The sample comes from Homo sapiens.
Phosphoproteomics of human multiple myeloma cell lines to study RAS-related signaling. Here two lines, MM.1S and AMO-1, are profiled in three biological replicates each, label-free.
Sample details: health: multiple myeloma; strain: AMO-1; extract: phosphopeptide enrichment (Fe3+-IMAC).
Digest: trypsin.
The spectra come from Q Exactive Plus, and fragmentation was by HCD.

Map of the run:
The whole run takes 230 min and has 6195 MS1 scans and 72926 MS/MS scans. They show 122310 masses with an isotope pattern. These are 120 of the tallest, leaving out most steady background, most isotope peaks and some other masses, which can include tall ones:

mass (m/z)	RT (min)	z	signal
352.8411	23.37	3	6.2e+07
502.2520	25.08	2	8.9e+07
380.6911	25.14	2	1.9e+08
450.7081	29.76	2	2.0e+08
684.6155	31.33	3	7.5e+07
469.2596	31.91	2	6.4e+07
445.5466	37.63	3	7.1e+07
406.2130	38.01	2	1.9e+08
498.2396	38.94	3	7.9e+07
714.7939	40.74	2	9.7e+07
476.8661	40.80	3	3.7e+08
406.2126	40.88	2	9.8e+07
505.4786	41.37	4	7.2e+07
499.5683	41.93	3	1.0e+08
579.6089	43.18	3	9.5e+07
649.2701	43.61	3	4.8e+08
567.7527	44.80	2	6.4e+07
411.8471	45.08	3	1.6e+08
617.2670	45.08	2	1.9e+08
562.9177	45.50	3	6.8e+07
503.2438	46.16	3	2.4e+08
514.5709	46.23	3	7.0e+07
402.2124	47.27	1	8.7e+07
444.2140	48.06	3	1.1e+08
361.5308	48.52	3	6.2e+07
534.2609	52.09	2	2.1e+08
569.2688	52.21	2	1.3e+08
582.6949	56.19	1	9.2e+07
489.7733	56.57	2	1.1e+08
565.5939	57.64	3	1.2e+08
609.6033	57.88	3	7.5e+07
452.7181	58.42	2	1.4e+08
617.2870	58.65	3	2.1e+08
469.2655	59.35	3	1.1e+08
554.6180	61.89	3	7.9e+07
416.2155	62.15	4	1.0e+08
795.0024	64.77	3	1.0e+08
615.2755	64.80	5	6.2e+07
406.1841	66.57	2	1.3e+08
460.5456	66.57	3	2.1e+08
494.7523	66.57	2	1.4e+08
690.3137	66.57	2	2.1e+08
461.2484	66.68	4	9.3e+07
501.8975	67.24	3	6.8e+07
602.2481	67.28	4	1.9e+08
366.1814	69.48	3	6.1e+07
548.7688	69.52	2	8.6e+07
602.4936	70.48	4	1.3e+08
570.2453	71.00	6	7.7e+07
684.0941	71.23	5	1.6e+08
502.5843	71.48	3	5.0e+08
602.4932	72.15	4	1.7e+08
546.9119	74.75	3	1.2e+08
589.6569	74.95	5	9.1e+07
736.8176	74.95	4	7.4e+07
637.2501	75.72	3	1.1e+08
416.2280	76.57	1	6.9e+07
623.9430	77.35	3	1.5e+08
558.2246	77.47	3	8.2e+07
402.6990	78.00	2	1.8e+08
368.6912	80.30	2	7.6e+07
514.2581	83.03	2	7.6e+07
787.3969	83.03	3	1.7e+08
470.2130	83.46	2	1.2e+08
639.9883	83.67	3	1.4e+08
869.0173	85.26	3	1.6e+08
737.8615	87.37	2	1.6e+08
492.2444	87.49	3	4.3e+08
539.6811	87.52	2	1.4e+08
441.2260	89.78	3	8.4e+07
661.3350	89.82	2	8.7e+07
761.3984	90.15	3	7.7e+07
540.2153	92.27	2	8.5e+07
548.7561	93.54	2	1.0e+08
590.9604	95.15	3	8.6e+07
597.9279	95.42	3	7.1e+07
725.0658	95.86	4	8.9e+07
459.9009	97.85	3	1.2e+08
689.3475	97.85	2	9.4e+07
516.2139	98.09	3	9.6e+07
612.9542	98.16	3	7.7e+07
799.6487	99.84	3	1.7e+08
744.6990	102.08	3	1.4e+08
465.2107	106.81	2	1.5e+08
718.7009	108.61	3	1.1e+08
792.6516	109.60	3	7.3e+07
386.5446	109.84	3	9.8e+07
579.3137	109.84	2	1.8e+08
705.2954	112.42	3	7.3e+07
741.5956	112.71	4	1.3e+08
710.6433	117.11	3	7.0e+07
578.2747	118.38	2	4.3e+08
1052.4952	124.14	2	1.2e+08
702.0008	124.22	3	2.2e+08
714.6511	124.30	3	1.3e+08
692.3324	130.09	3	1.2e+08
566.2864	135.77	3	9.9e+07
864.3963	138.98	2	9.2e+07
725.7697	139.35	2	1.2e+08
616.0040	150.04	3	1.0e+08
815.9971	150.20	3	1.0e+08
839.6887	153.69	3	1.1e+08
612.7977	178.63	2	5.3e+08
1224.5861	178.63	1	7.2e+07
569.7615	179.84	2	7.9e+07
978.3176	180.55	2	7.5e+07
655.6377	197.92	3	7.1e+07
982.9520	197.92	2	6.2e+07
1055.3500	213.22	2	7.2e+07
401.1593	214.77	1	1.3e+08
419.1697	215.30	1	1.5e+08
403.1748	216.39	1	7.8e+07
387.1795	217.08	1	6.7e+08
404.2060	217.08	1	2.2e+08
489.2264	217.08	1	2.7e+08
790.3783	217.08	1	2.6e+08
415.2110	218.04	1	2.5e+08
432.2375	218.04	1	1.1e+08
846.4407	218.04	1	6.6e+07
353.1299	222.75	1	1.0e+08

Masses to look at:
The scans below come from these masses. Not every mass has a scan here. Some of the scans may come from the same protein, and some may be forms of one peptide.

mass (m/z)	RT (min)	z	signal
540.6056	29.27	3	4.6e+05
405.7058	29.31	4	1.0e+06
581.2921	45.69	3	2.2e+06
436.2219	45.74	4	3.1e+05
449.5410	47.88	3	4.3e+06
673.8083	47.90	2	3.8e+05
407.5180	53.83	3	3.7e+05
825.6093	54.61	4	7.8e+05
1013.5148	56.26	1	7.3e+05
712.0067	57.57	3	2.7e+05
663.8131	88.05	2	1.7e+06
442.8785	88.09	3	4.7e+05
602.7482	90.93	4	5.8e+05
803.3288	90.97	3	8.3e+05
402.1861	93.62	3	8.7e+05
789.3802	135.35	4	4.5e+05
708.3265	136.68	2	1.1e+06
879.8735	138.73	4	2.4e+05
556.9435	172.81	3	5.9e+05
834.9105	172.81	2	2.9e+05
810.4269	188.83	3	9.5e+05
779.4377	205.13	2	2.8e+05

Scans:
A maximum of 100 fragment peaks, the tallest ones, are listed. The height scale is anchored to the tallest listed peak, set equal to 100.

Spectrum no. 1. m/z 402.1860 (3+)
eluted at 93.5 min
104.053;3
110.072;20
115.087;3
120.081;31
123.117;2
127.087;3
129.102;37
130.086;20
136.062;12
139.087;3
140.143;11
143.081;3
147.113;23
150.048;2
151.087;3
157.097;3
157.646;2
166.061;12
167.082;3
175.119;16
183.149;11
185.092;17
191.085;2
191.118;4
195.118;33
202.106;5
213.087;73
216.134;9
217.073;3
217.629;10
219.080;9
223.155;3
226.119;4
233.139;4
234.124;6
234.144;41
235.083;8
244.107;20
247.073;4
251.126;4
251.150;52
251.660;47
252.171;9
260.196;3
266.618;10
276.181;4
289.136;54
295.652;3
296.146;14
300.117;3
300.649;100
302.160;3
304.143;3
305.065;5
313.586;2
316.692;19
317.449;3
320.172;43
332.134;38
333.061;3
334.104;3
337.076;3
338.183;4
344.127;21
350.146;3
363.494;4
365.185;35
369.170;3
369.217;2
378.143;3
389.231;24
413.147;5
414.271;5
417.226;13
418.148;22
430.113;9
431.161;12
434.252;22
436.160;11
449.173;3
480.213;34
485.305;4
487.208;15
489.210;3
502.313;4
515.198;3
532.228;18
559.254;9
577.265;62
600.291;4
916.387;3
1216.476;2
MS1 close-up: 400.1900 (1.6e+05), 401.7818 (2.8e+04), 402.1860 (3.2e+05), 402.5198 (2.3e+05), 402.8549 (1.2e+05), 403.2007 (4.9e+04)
What it could be:
- IHS(ph)PIPDMSK: 99%
Protein: Zinc finger CCHC domain-containing protein 8 (ZCCHC8, Q6NZY4)
Fragment ions:
mz,ion
104.053,immonium M
110.072,immonium H
129.102,y1-H2O
130.086,y1-NH3
147.113,y1
216.134,y2-H2O
223.155,a2
233.139,b2-H2O
234.144,y2
251.150,b2
289.136,y5^2
320.172,b3-H3PO4
334.104,int. DMS
344.127,int. PDM
365.185,y3
378.143,int. S(ph)PI
417.226,b4-H3PO4
418.148,b3
431.161,int. PDMS
480.213,y4
487.208,a4
515.198,b4
559.254,y5-H2O
577.265,y5

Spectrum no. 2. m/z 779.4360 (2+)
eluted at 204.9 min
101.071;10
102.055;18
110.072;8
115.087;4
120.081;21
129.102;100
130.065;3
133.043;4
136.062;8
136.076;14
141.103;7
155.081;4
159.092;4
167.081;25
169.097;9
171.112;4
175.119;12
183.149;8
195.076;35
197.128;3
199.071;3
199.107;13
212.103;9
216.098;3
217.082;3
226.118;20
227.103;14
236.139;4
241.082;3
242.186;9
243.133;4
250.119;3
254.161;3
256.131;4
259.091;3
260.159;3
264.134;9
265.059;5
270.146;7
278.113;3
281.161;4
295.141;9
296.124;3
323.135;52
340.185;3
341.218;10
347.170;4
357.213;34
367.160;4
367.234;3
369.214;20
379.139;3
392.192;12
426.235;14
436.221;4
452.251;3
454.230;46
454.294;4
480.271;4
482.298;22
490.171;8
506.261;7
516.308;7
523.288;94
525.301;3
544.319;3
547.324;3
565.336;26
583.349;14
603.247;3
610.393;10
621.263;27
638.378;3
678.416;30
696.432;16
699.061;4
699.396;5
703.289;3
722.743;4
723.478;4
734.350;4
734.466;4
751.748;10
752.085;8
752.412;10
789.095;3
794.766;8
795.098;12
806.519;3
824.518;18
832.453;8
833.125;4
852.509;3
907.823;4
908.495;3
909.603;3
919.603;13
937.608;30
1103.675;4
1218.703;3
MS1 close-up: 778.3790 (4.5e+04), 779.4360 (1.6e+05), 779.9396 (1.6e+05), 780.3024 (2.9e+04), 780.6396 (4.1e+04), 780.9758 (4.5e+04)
What it could be:
- IKPTGLLTIPS(ph)PQI: 99%
Protein: TBC domain-containing protein kinase-like protein (TBCK, Q8TEA7)
Fragment ions:
mz,ion
101.071,immonium Q
242.186,b2
243.133,y2-NH3
256.131,int. PTG
260.159,y2
340.185,y3-NH3
357.213,y3
369.214,int. PTGL
426.235,y4-H3PO4
482.298,int. PTGLL
490.171,int. PS(ph)PQ
523.288,y5-H3PO4
603.247,y5-H2O
610.393,b6
621.263,y5
723.478,b7
734.350,y6
806.519,b8-H2O
824.518,b8
919.603,b9-H2O
937.608,b9
1103.675,b11-H3PO4
1218.703,y12-H3PO4

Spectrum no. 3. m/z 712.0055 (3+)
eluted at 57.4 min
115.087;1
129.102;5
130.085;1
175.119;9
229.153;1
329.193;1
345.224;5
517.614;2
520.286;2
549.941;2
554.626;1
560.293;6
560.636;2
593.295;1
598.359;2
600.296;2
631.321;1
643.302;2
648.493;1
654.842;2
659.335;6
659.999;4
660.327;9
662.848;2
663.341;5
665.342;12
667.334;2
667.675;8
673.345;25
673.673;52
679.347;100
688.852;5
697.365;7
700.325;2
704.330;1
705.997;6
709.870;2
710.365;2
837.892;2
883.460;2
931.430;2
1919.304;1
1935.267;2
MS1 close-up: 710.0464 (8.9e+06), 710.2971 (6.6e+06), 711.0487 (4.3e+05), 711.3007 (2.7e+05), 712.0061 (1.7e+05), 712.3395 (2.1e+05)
What it could be:
- EVEERS(ph)RERPSQPEGLR: 90%
Protein: Eukaryotic translation initiation factor 4 gamma 1 (EIF4G1, Q04637)
Fragment ions:
mz,ion
175.119,y1
345.224,y3
520.286,y9^2
643.302,b5
662.848,y11^2
679.347,p-H3PO4^3
697.365,y12-H3PO4^2
705.997,p-H2O^3
883.460,y8

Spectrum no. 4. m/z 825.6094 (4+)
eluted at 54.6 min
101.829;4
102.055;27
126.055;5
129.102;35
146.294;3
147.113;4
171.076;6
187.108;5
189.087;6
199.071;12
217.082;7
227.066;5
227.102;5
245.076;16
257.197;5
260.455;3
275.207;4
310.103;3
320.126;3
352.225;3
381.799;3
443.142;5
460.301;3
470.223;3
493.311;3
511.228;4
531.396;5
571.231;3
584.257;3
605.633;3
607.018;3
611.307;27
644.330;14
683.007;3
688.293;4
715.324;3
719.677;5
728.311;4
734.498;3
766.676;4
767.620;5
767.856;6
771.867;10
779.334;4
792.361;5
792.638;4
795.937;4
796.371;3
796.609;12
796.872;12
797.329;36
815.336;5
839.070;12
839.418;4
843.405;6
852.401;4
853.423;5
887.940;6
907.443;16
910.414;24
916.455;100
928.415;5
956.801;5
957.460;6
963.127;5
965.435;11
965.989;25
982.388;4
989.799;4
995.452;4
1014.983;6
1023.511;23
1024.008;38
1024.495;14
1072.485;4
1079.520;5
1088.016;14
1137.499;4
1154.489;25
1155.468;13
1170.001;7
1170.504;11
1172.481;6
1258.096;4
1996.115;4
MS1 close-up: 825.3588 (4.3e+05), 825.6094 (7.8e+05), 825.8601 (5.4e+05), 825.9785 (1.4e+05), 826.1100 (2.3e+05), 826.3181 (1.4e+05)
What it could be: no confident match

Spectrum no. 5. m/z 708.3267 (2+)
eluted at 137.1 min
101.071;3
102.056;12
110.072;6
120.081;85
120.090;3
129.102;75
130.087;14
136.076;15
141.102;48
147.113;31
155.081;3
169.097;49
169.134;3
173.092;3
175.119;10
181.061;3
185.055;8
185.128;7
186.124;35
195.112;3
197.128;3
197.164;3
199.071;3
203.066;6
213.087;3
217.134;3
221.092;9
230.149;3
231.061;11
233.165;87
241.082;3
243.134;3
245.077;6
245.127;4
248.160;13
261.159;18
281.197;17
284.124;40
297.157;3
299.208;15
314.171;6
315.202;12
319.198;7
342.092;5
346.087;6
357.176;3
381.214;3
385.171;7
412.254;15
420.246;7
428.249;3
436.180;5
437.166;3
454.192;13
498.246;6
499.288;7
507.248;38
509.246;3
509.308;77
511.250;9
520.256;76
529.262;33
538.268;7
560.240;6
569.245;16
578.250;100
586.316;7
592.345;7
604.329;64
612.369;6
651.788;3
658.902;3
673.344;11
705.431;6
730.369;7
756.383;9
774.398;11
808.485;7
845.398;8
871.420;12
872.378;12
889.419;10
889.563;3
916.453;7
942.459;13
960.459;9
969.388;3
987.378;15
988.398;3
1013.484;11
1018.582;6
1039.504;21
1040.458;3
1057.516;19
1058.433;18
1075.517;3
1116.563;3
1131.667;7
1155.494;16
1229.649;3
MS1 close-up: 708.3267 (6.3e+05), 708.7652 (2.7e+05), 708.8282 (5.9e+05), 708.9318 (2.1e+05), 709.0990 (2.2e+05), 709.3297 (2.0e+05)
What it could be:
- LFPADTS(ph)PSTATK: 85%
- LFPADT(ph)SPSTATK: 10%
Protein: Zinc finger CCHC domain-containing protein 8 (ZCCHC8, Q6NZY4)
Fragment ions for the leading candidate:
mz,ion
120.081,immonium F
129.102,y1-H2O
130.087,y1-NH3
141.102,int. PA-CO
147.113,y1
155.081,int. TA-H2O
169.097,int. PA
173.092,int. TA
217.134,int. FP-CO
230.149,y2-H2O
233.165,a2
245.127,int. FP
248.160,y2
261.159,b2
284.124,int. PAD
319.198,y3
357.176,int. PSTA
385.171,int. PADT
420.246,y4
529.262,y11-H3PO4^2
569.245,y11-H2O^2
578.250,y11^2
586.316,y6-H2O
604.329,y6
651.788,y12^2
774.398,y8-H3PO4
872.378,y8
889.419,y9-H3PO4
960.459,y10-H3PO4
969.388,y9-H2O
1057.516,y11-H3PO4
1058.433,y10
1155.494,y11

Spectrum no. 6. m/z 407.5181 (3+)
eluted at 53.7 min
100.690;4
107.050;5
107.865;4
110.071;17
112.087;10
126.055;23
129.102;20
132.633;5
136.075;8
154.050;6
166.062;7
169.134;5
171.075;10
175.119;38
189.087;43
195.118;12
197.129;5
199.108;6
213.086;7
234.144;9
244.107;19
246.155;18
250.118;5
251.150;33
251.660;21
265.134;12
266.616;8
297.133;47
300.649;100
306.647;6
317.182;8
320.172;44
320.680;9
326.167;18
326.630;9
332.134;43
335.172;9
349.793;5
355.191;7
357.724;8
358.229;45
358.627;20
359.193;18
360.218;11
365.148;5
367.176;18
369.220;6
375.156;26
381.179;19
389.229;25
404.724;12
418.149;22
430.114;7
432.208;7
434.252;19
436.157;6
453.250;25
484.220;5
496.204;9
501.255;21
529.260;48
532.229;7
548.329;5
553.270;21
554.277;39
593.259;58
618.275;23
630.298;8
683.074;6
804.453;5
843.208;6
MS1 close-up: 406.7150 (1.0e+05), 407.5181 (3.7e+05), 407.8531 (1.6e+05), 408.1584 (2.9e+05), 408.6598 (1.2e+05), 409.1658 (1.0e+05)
Against scan 1, this peptide measures about 16.00 Da heavier. Recurring here: scan 1's b2, b3 and y2. Shifted by that mass, divided by the ion's charge: scan 1's y3 to 381.179, y4 to 496.204, y5 to 593.259, y5^2 to 297.133.
What it could be:
- IHS(ph)PIPDM(ox)SK: 99%
Protein: Zinc finger CCHC domain-containing protein 8 (ZCCHC8, Q6NZY4)
Fragment ions:
mz,ion
110.071,immonium H
129.102,y1-H2O
234.144,y2
251.150,b2
265.134,y5-CH4SO^2
297.133,y5^2
317.182,y3-CH4SO
320.172,b3-H3PO4
381.179,y3
418.149,b3
432.208,y4-CH4SO
496.204,y4
529.260,y5-CH4SO
593.259,y5

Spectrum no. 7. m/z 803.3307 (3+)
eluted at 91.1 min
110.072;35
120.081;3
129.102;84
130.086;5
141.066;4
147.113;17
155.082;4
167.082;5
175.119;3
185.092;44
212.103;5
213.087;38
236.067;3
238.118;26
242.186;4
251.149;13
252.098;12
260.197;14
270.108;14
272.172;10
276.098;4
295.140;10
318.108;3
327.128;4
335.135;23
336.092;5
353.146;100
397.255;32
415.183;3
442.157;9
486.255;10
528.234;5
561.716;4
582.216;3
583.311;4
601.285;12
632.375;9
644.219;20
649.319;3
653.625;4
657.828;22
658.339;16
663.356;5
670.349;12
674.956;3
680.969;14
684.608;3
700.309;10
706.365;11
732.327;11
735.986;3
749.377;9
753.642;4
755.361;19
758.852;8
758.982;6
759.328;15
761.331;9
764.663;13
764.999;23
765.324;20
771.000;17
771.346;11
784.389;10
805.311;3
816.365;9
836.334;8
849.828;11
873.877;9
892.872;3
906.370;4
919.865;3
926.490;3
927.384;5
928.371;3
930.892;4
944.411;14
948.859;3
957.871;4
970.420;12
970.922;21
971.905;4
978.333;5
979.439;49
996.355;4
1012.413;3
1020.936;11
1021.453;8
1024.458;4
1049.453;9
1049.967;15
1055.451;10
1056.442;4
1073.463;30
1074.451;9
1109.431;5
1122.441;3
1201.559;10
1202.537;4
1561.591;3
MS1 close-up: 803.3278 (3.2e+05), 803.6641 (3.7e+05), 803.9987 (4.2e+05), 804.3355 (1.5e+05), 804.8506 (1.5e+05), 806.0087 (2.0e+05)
What it could be:
- DPGT(ph)PNDDSDIKEC(cam)NSADHIK: 99%
Protein: B-cell CLL/lymphoma 9 protein (BCL9, O00512)
Fragment ions:
mz,ion
110.072,immonium H
129.102,y1-H2O
130.086,y1-NH3
147.113,y1
155.082,int. PG
185.092,a2
212.103,int. PN
213.087,b2
242.186,y2-H2O
251.149,int. HI
252.098,b3-H2O
260.197,y2
270.108,b3
327.128,int. PND
336.092,int. PGT(ph)
353.146,b4-H3PO4
397.255,y3
442.157,int. PNDD
486.255,int. DIKE
528.234,y9-H2O^2
583.311,y5
601.285,y10^2
644.219,b6-H2O
649.319,y11-NH3^2
657.828,y11^2
670.349,y6
758.852,y13^2
784.389,y7
816.365,y14^2
873.877,y15^2
927.384,y8-NH3
930.892,y16^2
944.411,y8
948.859,b17^2
970.420,y17-H2O^2
970.922,y17-NH3^2
979.439,y17^2
996.355,b10-H3PO4
1020.936,y18-H3PO4^2
1049.453,y19-H3PO4^2
1055.451,y9-H2O
1056.442,y9-NH3
1073.463,y9
1109.431,b11-H3PO4
1122.441,b20-H2O^2
1201.559,y10

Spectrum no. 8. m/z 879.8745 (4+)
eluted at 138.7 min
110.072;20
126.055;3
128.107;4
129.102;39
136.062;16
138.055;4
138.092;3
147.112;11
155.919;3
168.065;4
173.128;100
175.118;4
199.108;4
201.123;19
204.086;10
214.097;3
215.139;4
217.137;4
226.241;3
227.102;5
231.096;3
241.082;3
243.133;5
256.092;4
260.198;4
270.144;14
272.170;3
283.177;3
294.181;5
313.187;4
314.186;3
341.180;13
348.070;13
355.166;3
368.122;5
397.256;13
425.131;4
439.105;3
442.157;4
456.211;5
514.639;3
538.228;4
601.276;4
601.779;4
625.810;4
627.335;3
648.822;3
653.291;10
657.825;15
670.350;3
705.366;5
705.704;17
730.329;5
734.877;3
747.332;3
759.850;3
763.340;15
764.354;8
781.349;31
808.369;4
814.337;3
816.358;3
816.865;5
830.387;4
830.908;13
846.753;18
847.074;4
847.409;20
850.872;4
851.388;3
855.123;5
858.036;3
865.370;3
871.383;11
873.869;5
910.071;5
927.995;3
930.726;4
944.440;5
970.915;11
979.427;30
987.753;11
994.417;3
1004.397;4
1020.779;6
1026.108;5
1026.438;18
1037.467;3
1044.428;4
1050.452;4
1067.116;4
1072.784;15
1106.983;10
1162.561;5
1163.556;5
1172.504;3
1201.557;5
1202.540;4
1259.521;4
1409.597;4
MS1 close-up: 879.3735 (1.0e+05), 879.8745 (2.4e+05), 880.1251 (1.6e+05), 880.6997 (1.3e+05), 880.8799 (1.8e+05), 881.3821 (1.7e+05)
What it could be:
- SIS(ph)ADSFDQRDPGTPNDDSDIKEC(cam)NSADHIK with an M+2 precursor: 85%
- S(ph)ISADSFDQRDPGTPNDDSDIKEC(cam)NSADHIK with an M+2 precursor: 5%
Protein: B-cell CLL/lymphoma 9 protein (BCL9, O00512)
Fragment ions for the leading candidate:
mz,ion
110.072,immonium H
129.102,y1-H2O
147.112,y1
173.128,a2
199.108,int. TP
201.123,b2
260.198,y2
270.144,b3-H3PO4
341.180,b4-H3PO4
368.122,b3
397.256,y3
442.157,int. PNDD
456.211,b5-H3PO4
601.276,y10^2
601.779,y10^2+i
648.822,y11-H2O^2
653.291,y17^3
657.825,y11^2
670.350,y6
730.329,b14-H3PO4^2
816.358,y14^2
816.865,y14^2+i
865.370,y15-NH3^2
871.383,y23^3
873.869,y15^2
944.440,y8
970.915,y17-NH3^2
979.427,y17^2
987.753,y26^3
994.417,b19-H3PO4^2
1026.108,y27^3
1026.438,y27^3+i
1106.983,y20^2
1172.504,b22-H3PO4^2
1201.557,y10

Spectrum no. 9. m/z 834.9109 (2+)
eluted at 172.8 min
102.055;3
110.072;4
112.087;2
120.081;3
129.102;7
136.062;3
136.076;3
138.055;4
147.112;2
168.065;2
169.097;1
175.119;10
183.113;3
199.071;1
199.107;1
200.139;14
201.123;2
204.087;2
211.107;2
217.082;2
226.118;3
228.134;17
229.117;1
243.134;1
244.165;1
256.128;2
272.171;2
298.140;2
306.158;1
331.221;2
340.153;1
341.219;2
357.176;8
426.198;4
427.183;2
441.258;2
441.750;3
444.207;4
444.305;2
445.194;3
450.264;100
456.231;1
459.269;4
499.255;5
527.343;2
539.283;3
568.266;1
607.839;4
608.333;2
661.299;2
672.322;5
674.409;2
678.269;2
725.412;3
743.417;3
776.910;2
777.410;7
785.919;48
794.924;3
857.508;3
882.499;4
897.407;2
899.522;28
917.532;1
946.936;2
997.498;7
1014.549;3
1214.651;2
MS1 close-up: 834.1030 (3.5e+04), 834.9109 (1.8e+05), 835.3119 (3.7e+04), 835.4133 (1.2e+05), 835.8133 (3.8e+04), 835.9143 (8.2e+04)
What it could be:
- NLESIDPQFT(ph)IRR: 99%
Protein: Leucine-rich repeat and calponin homology domain-containing protein 1 (LRCH1, Q9Y2L9)
Fragment ions:
mz,ion
102.055,immonium E
112.087,immonium R-NH3
120.081,immonium F
175.119,y1
183.113,int. SI-H2O
199.071,int. ES-H2O
200.139,a2
201.123,int. SI
211.107,b2-NH3
217.082,int. ES
226.118,int. PQ
228.134,b2
229.117,int. ID
243.134,int. LE
331.221,y2
340.153,b3-NH3
357.176,b3
426.198,b4-H2O
427.183,b4-NH3
444.207,b4
444.305,y3
445.194,int. ESID
450.264,y7-H3PO4^2
499.255,y7^2
527.343,y4-H3PO4
539.283,b5-H2O
607.839,y10-H3PO4^2
672.322,b6
674.409,y5-H3PO4
785.919,p-H3PO4^2
899.522,y7-H3PO4
997.498,y7
1014.549,y8-H3PO4
1214.651,y10-H3PO4

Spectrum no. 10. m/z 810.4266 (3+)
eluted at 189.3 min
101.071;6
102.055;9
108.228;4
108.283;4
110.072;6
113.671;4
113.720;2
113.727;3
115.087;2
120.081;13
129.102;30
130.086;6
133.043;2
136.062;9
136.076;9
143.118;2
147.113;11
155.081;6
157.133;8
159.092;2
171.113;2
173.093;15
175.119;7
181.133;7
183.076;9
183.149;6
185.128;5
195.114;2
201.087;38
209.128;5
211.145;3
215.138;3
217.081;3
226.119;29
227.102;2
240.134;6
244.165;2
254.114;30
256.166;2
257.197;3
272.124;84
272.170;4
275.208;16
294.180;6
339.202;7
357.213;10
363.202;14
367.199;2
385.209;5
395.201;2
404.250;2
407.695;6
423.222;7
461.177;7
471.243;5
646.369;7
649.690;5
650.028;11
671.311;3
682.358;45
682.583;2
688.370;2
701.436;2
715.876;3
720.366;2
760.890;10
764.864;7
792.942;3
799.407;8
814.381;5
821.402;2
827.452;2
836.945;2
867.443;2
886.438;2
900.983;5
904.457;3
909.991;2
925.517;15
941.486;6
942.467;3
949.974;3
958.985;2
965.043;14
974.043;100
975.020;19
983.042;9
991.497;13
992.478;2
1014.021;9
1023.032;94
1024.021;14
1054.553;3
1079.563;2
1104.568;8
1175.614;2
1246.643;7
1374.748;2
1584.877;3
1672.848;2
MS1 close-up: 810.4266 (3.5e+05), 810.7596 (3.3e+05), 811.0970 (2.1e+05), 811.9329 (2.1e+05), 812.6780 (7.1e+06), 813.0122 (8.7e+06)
What it could be:
- EAALPPVS(ph)PLKAALSEEELEKK: 99%
Protein: Eukaryotic translation initiation factor 4 gamma 1 (EIF4G1, Q04637)
Fragment ions:
mz,ion
102.055,a1
129.102,y1-H2O
130.086,y1-NH3
147.113,y1
157.133,int. AL-CO
173.093,a2
183.076,b2-H2O
183.149,int. LP-CO
185.128,int. AL
195.114,int. PP
201.087,b2
211.145,int. LP
217.081,int. SE
254.114,b3-H2O
256.166,int. AAL
257.197,y2-H2O
272.124,b3
275.208,y2
294.180,int. PPV
357.213,a4
367.199,b4-H2O
385.209,b4
404.250,y3
461.177,int. PPVS(ph)
646.369,y5
671.311,int. PPVS(ph)PL
792.942,y14^2
827.452,y15-H3PO4^2
867.443,y15-H2O^2
886.438,y7-H2O
904.457,y7
925.517,y17-H3PO4^2
974.043,y18-H3PO4^2
991.497,y8
1014.021,y18-H2O^2
1023.032,y18^2
1079.563,y19^2
1104.568,y9
1175.614,y10
1246.643,y11
1374.748,y12
1584.877,y14

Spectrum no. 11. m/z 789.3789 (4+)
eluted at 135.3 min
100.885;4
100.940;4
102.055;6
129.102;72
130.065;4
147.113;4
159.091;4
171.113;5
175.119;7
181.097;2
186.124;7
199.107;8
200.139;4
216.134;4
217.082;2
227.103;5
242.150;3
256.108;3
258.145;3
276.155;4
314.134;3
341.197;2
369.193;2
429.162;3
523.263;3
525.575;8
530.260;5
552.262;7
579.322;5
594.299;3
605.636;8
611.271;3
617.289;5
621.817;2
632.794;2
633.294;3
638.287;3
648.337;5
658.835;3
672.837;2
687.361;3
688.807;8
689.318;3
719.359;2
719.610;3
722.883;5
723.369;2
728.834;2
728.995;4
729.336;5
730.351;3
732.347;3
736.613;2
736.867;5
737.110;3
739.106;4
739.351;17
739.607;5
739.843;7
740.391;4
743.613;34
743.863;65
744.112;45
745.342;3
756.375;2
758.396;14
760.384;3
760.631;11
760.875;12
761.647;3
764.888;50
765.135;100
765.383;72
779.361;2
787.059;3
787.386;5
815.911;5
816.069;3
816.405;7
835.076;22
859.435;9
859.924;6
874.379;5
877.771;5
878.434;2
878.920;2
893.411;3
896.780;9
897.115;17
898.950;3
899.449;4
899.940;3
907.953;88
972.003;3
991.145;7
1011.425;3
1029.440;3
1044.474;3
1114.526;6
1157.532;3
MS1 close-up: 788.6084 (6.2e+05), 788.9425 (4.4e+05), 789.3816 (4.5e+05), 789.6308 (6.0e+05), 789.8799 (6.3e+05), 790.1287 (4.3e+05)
What it could be:
- LS(ph)WGKGSSGGSGAKPSDAASEAARPATSTLNR: 40%
- LSWGKGS(ph)SGGSGAKPSDAASEAARPATSTLNR: 25%
- LSWGKGSS(ph)GGSGAKPSDAASEAARPATSTLNR: 15%
- LSWGKGSSGGS(ph)GAKPSDAASEAARPATSTLNR: 5%
Protein: Eukaryotic translation initiation factor 4 gamma 1 (EIF4G1, Q04637)
Fragment ions for the leading candidate:
mz,ion
102.055,immonium E
159.091,immonium W
175.119,y1
369.193,b3-H3PO4
579.322,y11^2
605.636,y18^3
621.817,b14-H3PO4^2
648.337,y19^3
672.837,y29^4
687.361,y13^2
719.359,y30^4
719.610,y30^4+i
722.883,y14^2
758.396,y15^2
764.888,p-H3PO4^4
765.135,p-H3PO4^4+i
765.383,p-H3PO4^4+2i
787.059,y25^3
787.386,y25^3+i
815.911,y16^2
816.069,y26^3
816.405,y26^3+i
835.076,y27^3
859.435,y17^2
877.771,y28^3
896.780,y29^3
897.115,y29^3+i
898.950,y18-H2O^2
899.449,y18-H2O^2+i
907.953,y18^2
972.003,y19^2
1114.526,b13-H3PO4

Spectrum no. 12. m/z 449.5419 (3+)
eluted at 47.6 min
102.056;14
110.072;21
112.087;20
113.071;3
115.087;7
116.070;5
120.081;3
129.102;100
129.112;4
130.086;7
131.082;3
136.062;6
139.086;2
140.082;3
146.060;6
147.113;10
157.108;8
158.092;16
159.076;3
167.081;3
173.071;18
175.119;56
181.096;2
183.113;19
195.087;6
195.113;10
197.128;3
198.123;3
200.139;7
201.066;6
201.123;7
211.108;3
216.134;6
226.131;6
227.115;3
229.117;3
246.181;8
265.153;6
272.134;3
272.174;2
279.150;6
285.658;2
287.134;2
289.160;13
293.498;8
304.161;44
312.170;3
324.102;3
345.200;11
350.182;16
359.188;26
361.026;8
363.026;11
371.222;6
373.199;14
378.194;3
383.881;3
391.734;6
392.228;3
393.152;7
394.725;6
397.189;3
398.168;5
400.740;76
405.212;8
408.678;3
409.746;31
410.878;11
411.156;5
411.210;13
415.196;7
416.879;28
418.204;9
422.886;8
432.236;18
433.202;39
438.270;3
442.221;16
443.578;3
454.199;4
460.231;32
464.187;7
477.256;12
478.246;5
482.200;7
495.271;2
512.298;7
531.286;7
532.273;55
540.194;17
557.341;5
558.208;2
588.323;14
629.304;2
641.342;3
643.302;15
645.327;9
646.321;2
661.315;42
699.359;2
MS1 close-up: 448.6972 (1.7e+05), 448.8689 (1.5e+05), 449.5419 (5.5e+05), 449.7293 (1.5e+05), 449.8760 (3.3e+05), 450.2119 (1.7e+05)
What it could be:
- RS(ph)FSKEVEER: 90%
- RSFS(ph)KEVEER: 5%
Protein: Eukaryotic translation initiation factor 4 gamma 1 (EIF4G1, Q04637)
Fragment ions for the leading candidate:
mz,ion
102.056,immonium E
112.087,immonium R-NH3
120.081,immonium F
129.112,a1
157.108,y1-H2O
158.092,y1-NH3
175.119,y1
226.131,b2-H3PO4
287.134,y2-NH3
304.161,y2
359.188,b6-H3PO4^2
373.199,b3-H3PO4
415.196,y3-H2O
416.879,p-H3PO4^3
433.202,y3
460.231,b4-H3PO4
532.273,y4
540.194,b4-H2O
558.208,b4
588.323,b5-H3PO4
643.302,y5-H2O
661.315,y5

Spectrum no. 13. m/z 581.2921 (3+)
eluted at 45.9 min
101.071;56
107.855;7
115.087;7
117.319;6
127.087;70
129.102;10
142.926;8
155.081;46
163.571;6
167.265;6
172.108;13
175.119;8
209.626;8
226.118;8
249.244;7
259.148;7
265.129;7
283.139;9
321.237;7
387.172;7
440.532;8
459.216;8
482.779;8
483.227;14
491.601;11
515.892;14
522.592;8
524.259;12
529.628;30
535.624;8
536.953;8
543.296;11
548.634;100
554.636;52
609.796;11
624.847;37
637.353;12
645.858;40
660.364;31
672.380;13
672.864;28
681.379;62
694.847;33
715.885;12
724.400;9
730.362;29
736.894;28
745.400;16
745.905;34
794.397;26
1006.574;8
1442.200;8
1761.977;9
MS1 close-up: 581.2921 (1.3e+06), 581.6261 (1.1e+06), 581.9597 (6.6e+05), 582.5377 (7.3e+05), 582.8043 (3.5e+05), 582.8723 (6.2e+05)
What it could be:
- GPQAGLGPRRS(ph)QQGPR: 90%
Protein: a variant or close relative of Eukaryotic translation initiation factor 4 gamma 1 (EIF4G1, Q04637)
Fragment ions:
mz,ion
101.071,immonium Q
127.087,a2
155.081,b2
175.119,y1
226.118,int. PQ
265.129,b3-H2O
283.139,b3
548.634,p-H3PO4^3
609.796,y10^2
645.858,y12-H3PO4^2
681.379,y13-H3PO4^2
694.847,y12^2
730.362,y13^2
745.400,y14-H3PO4^2
794.397,y14^2

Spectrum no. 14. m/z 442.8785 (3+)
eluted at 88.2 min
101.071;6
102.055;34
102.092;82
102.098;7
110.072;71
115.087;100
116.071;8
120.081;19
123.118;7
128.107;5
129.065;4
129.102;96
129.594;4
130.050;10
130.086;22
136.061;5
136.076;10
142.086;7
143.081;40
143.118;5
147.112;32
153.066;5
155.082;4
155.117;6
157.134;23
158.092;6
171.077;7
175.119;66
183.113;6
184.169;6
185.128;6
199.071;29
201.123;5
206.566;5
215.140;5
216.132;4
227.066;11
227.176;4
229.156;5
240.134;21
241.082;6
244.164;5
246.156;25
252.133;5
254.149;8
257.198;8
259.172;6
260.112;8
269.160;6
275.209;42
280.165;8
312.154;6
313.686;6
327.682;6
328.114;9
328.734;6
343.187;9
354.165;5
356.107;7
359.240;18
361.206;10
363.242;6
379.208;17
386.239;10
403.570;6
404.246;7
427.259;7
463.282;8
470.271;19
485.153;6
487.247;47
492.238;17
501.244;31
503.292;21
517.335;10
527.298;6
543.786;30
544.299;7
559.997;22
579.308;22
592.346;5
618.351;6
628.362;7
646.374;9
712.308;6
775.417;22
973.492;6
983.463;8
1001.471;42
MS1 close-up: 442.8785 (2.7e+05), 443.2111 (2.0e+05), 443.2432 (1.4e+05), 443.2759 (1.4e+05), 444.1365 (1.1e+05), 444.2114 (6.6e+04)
Compared with scan 10, this peptide measures about 1102.64 Da lighter. The peaks in common include scan 10's y1, y2, y3 and y5.
What it could be:
- AALS(ph)EEELEKK: 99%
Protein: Eukaryotic translation initiation factor 4 gamma 1 (EIF4G1, Q04637)
Fragment ions:
mz,ion
102.055,immonium E
115.087,a2
129.102,y1-H2O
129.594,y2-NH3^2
130.086,y1-NH3
143.081,b2
147.112,y1
257.198,y2-H2O
259.172,y4^2
275.209,y2
379.208,y6-H2O^2
386.239,y3-H2O
404.246,y3
487.247,y8-H3PO4^2
517.335,y4
543.786,y9-H3PO4^2
579.308,y10-H3PO4^2
628.362,y5-H2O
646.374,y5
712.308,b7-H3PO4
775.417,y6
973.492,y8-H3PO4

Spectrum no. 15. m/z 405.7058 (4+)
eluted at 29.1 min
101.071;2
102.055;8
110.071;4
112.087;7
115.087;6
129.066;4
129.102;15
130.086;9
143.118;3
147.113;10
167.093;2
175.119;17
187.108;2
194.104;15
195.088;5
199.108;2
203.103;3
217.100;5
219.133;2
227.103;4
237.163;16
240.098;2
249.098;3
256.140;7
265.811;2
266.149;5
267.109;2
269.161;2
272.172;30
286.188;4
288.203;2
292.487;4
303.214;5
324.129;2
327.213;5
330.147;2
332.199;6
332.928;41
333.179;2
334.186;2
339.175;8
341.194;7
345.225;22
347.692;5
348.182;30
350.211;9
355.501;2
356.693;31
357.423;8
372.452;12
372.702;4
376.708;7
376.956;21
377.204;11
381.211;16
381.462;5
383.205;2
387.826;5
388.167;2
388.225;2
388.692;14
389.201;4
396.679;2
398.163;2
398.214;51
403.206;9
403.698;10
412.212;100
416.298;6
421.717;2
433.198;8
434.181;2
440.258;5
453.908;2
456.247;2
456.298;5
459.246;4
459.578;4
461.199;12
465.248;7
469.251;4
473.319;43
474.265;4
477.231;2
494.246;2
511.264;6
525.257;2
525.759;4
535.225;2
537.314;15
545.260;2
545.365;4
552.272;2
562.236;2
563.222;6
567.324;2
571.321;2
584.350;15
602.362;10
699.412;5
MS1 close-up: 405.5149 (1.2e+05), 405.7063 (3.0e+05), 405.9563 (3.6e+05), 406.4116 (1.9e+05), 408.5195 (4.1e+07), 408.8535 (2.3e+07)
What it could be:
- S(ph)RERPSQPEGLRK: 90%
- SRERPS(ph)QPEGLRK: 5%
Protein: Eukaryotic translation initiation factor 4 gamma 1 (EIF4G1, Q04637)
Fragment ions for the leading candidate:
mz,ion
101.071,immonium Q
102.055,immonium E
112.087,immonium R-NH3
129.102,y1-H2O
130.086,y1-NH3
147.113,y1
237.163,y4^2
256.140,b4-H3PO4^2
286.188,y2-NH3
303.214,y2
327.213,int. GLR
341.194,int. RPS
348.182,b6-H3PO4^2
350.211,y6^2
381.211,p-H3PO4^4
381.462,p-H3PO4^4+i
383.205,int. ERP
388.167,b6-H2O^2
412.212,b7-H3PO4^2
416.298,y3
461.199,b7^2
469.251,int. RPSQ
473.319,y4
525.257,b9-H3PO4^2
584.350,y5-H2O
602.362,y5
699.412,y6

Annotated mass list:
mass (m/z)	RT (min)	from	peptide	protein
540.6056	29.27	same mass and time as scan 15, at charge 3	S(ph)RERPSQPEGLRK (site uncertain)	EIF4G1
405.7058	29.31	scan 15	S(ph)RERPSQPEGLRK (site uncertain)	EIF4G1
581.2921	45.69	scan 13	GPQAGLGPRRS(ph)QQGPR	a variant or close relative of EIF4G1
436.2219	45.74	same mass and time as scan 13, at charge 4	GPQAGLGPRRS(ph)QQGPR	a variant or close relative of EIF4G1
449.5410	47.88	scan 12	RS(ph)FSKEVEER (site uncertain)	EIF4G1
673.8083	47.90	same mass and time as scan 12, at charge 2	RS(ph)FSKEVEER (site uncertain)	EIF4G1
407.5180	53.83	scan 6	IHS(ph)PIPDM(ox)SK	ZCCHC8
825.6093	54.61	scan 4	unassigned	-
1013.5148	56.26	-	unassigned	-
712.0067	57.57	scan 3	EVEERS(ph)RERPSQPEGLR	EIF4G1
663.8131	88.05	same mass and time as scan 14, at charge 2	AALS(ph)EEELEKK	EIF4G1
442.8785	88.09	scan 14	AALS(ph)EEELEKK	EIF4G1
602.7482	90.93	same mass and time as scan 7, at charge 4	DPGT(ph)PNDDSDIKEC(cam)NSADHIK	BCL9
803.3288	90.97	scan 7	DPGT(ph)PNDDSDIKEC(cam)NSADHIK	BCL9
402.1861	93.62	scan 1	IHS(ph)PIPDMSK	ZCCHC8
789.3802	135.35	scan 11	LS(ph)WGKGSSGGSGAKPSDAASEAARPATSTLNR (site uncertain)	EIF4G1
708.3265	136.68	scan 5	LFPADTS(ph)PSTATK (site uncertain)	ZCCHC8
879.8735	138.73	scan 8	SIS(ph)ADSFDQRDPGTPNDDSDIKEC(cam)NSADHIK with an M+2 precursor (site uncertain)	BCL9
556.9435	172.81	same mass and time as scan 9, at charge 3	NLESIDPQFT(ph)IRR	LRCH1
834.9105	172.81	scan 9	NLESIDPQFT(ph)IRR	LRCH1
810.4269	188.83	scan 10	EAALPPVS(ph)PLKAALSEEELEKK	EIF4G1
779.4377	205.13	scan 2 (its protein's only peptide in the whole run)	IKPTGLLTIPS(ph)PQI	TBCK (rests on one peptide)

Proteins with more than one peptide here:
- Scans 1, 5 and 6: 2 peptides of Zinc finger CCHC domain-containing protein 8 (ZCCHC8, Q6NZY4). These scans cover residues 643-665 of its 707 residues.
- Scans 3, 10, 11, 12, 13, 14 and 15: 7 peptides of Eukaryotic translation initiation factor 4 gamma 1 (EIF4G1, Q04637) or of its close relatives.
- Scans 7 and 8: 2 peptides of B-cell CLL/lymphoma 9 protein (BCL9, O00512). These scans cover residues 102-132 of its 1426 residues.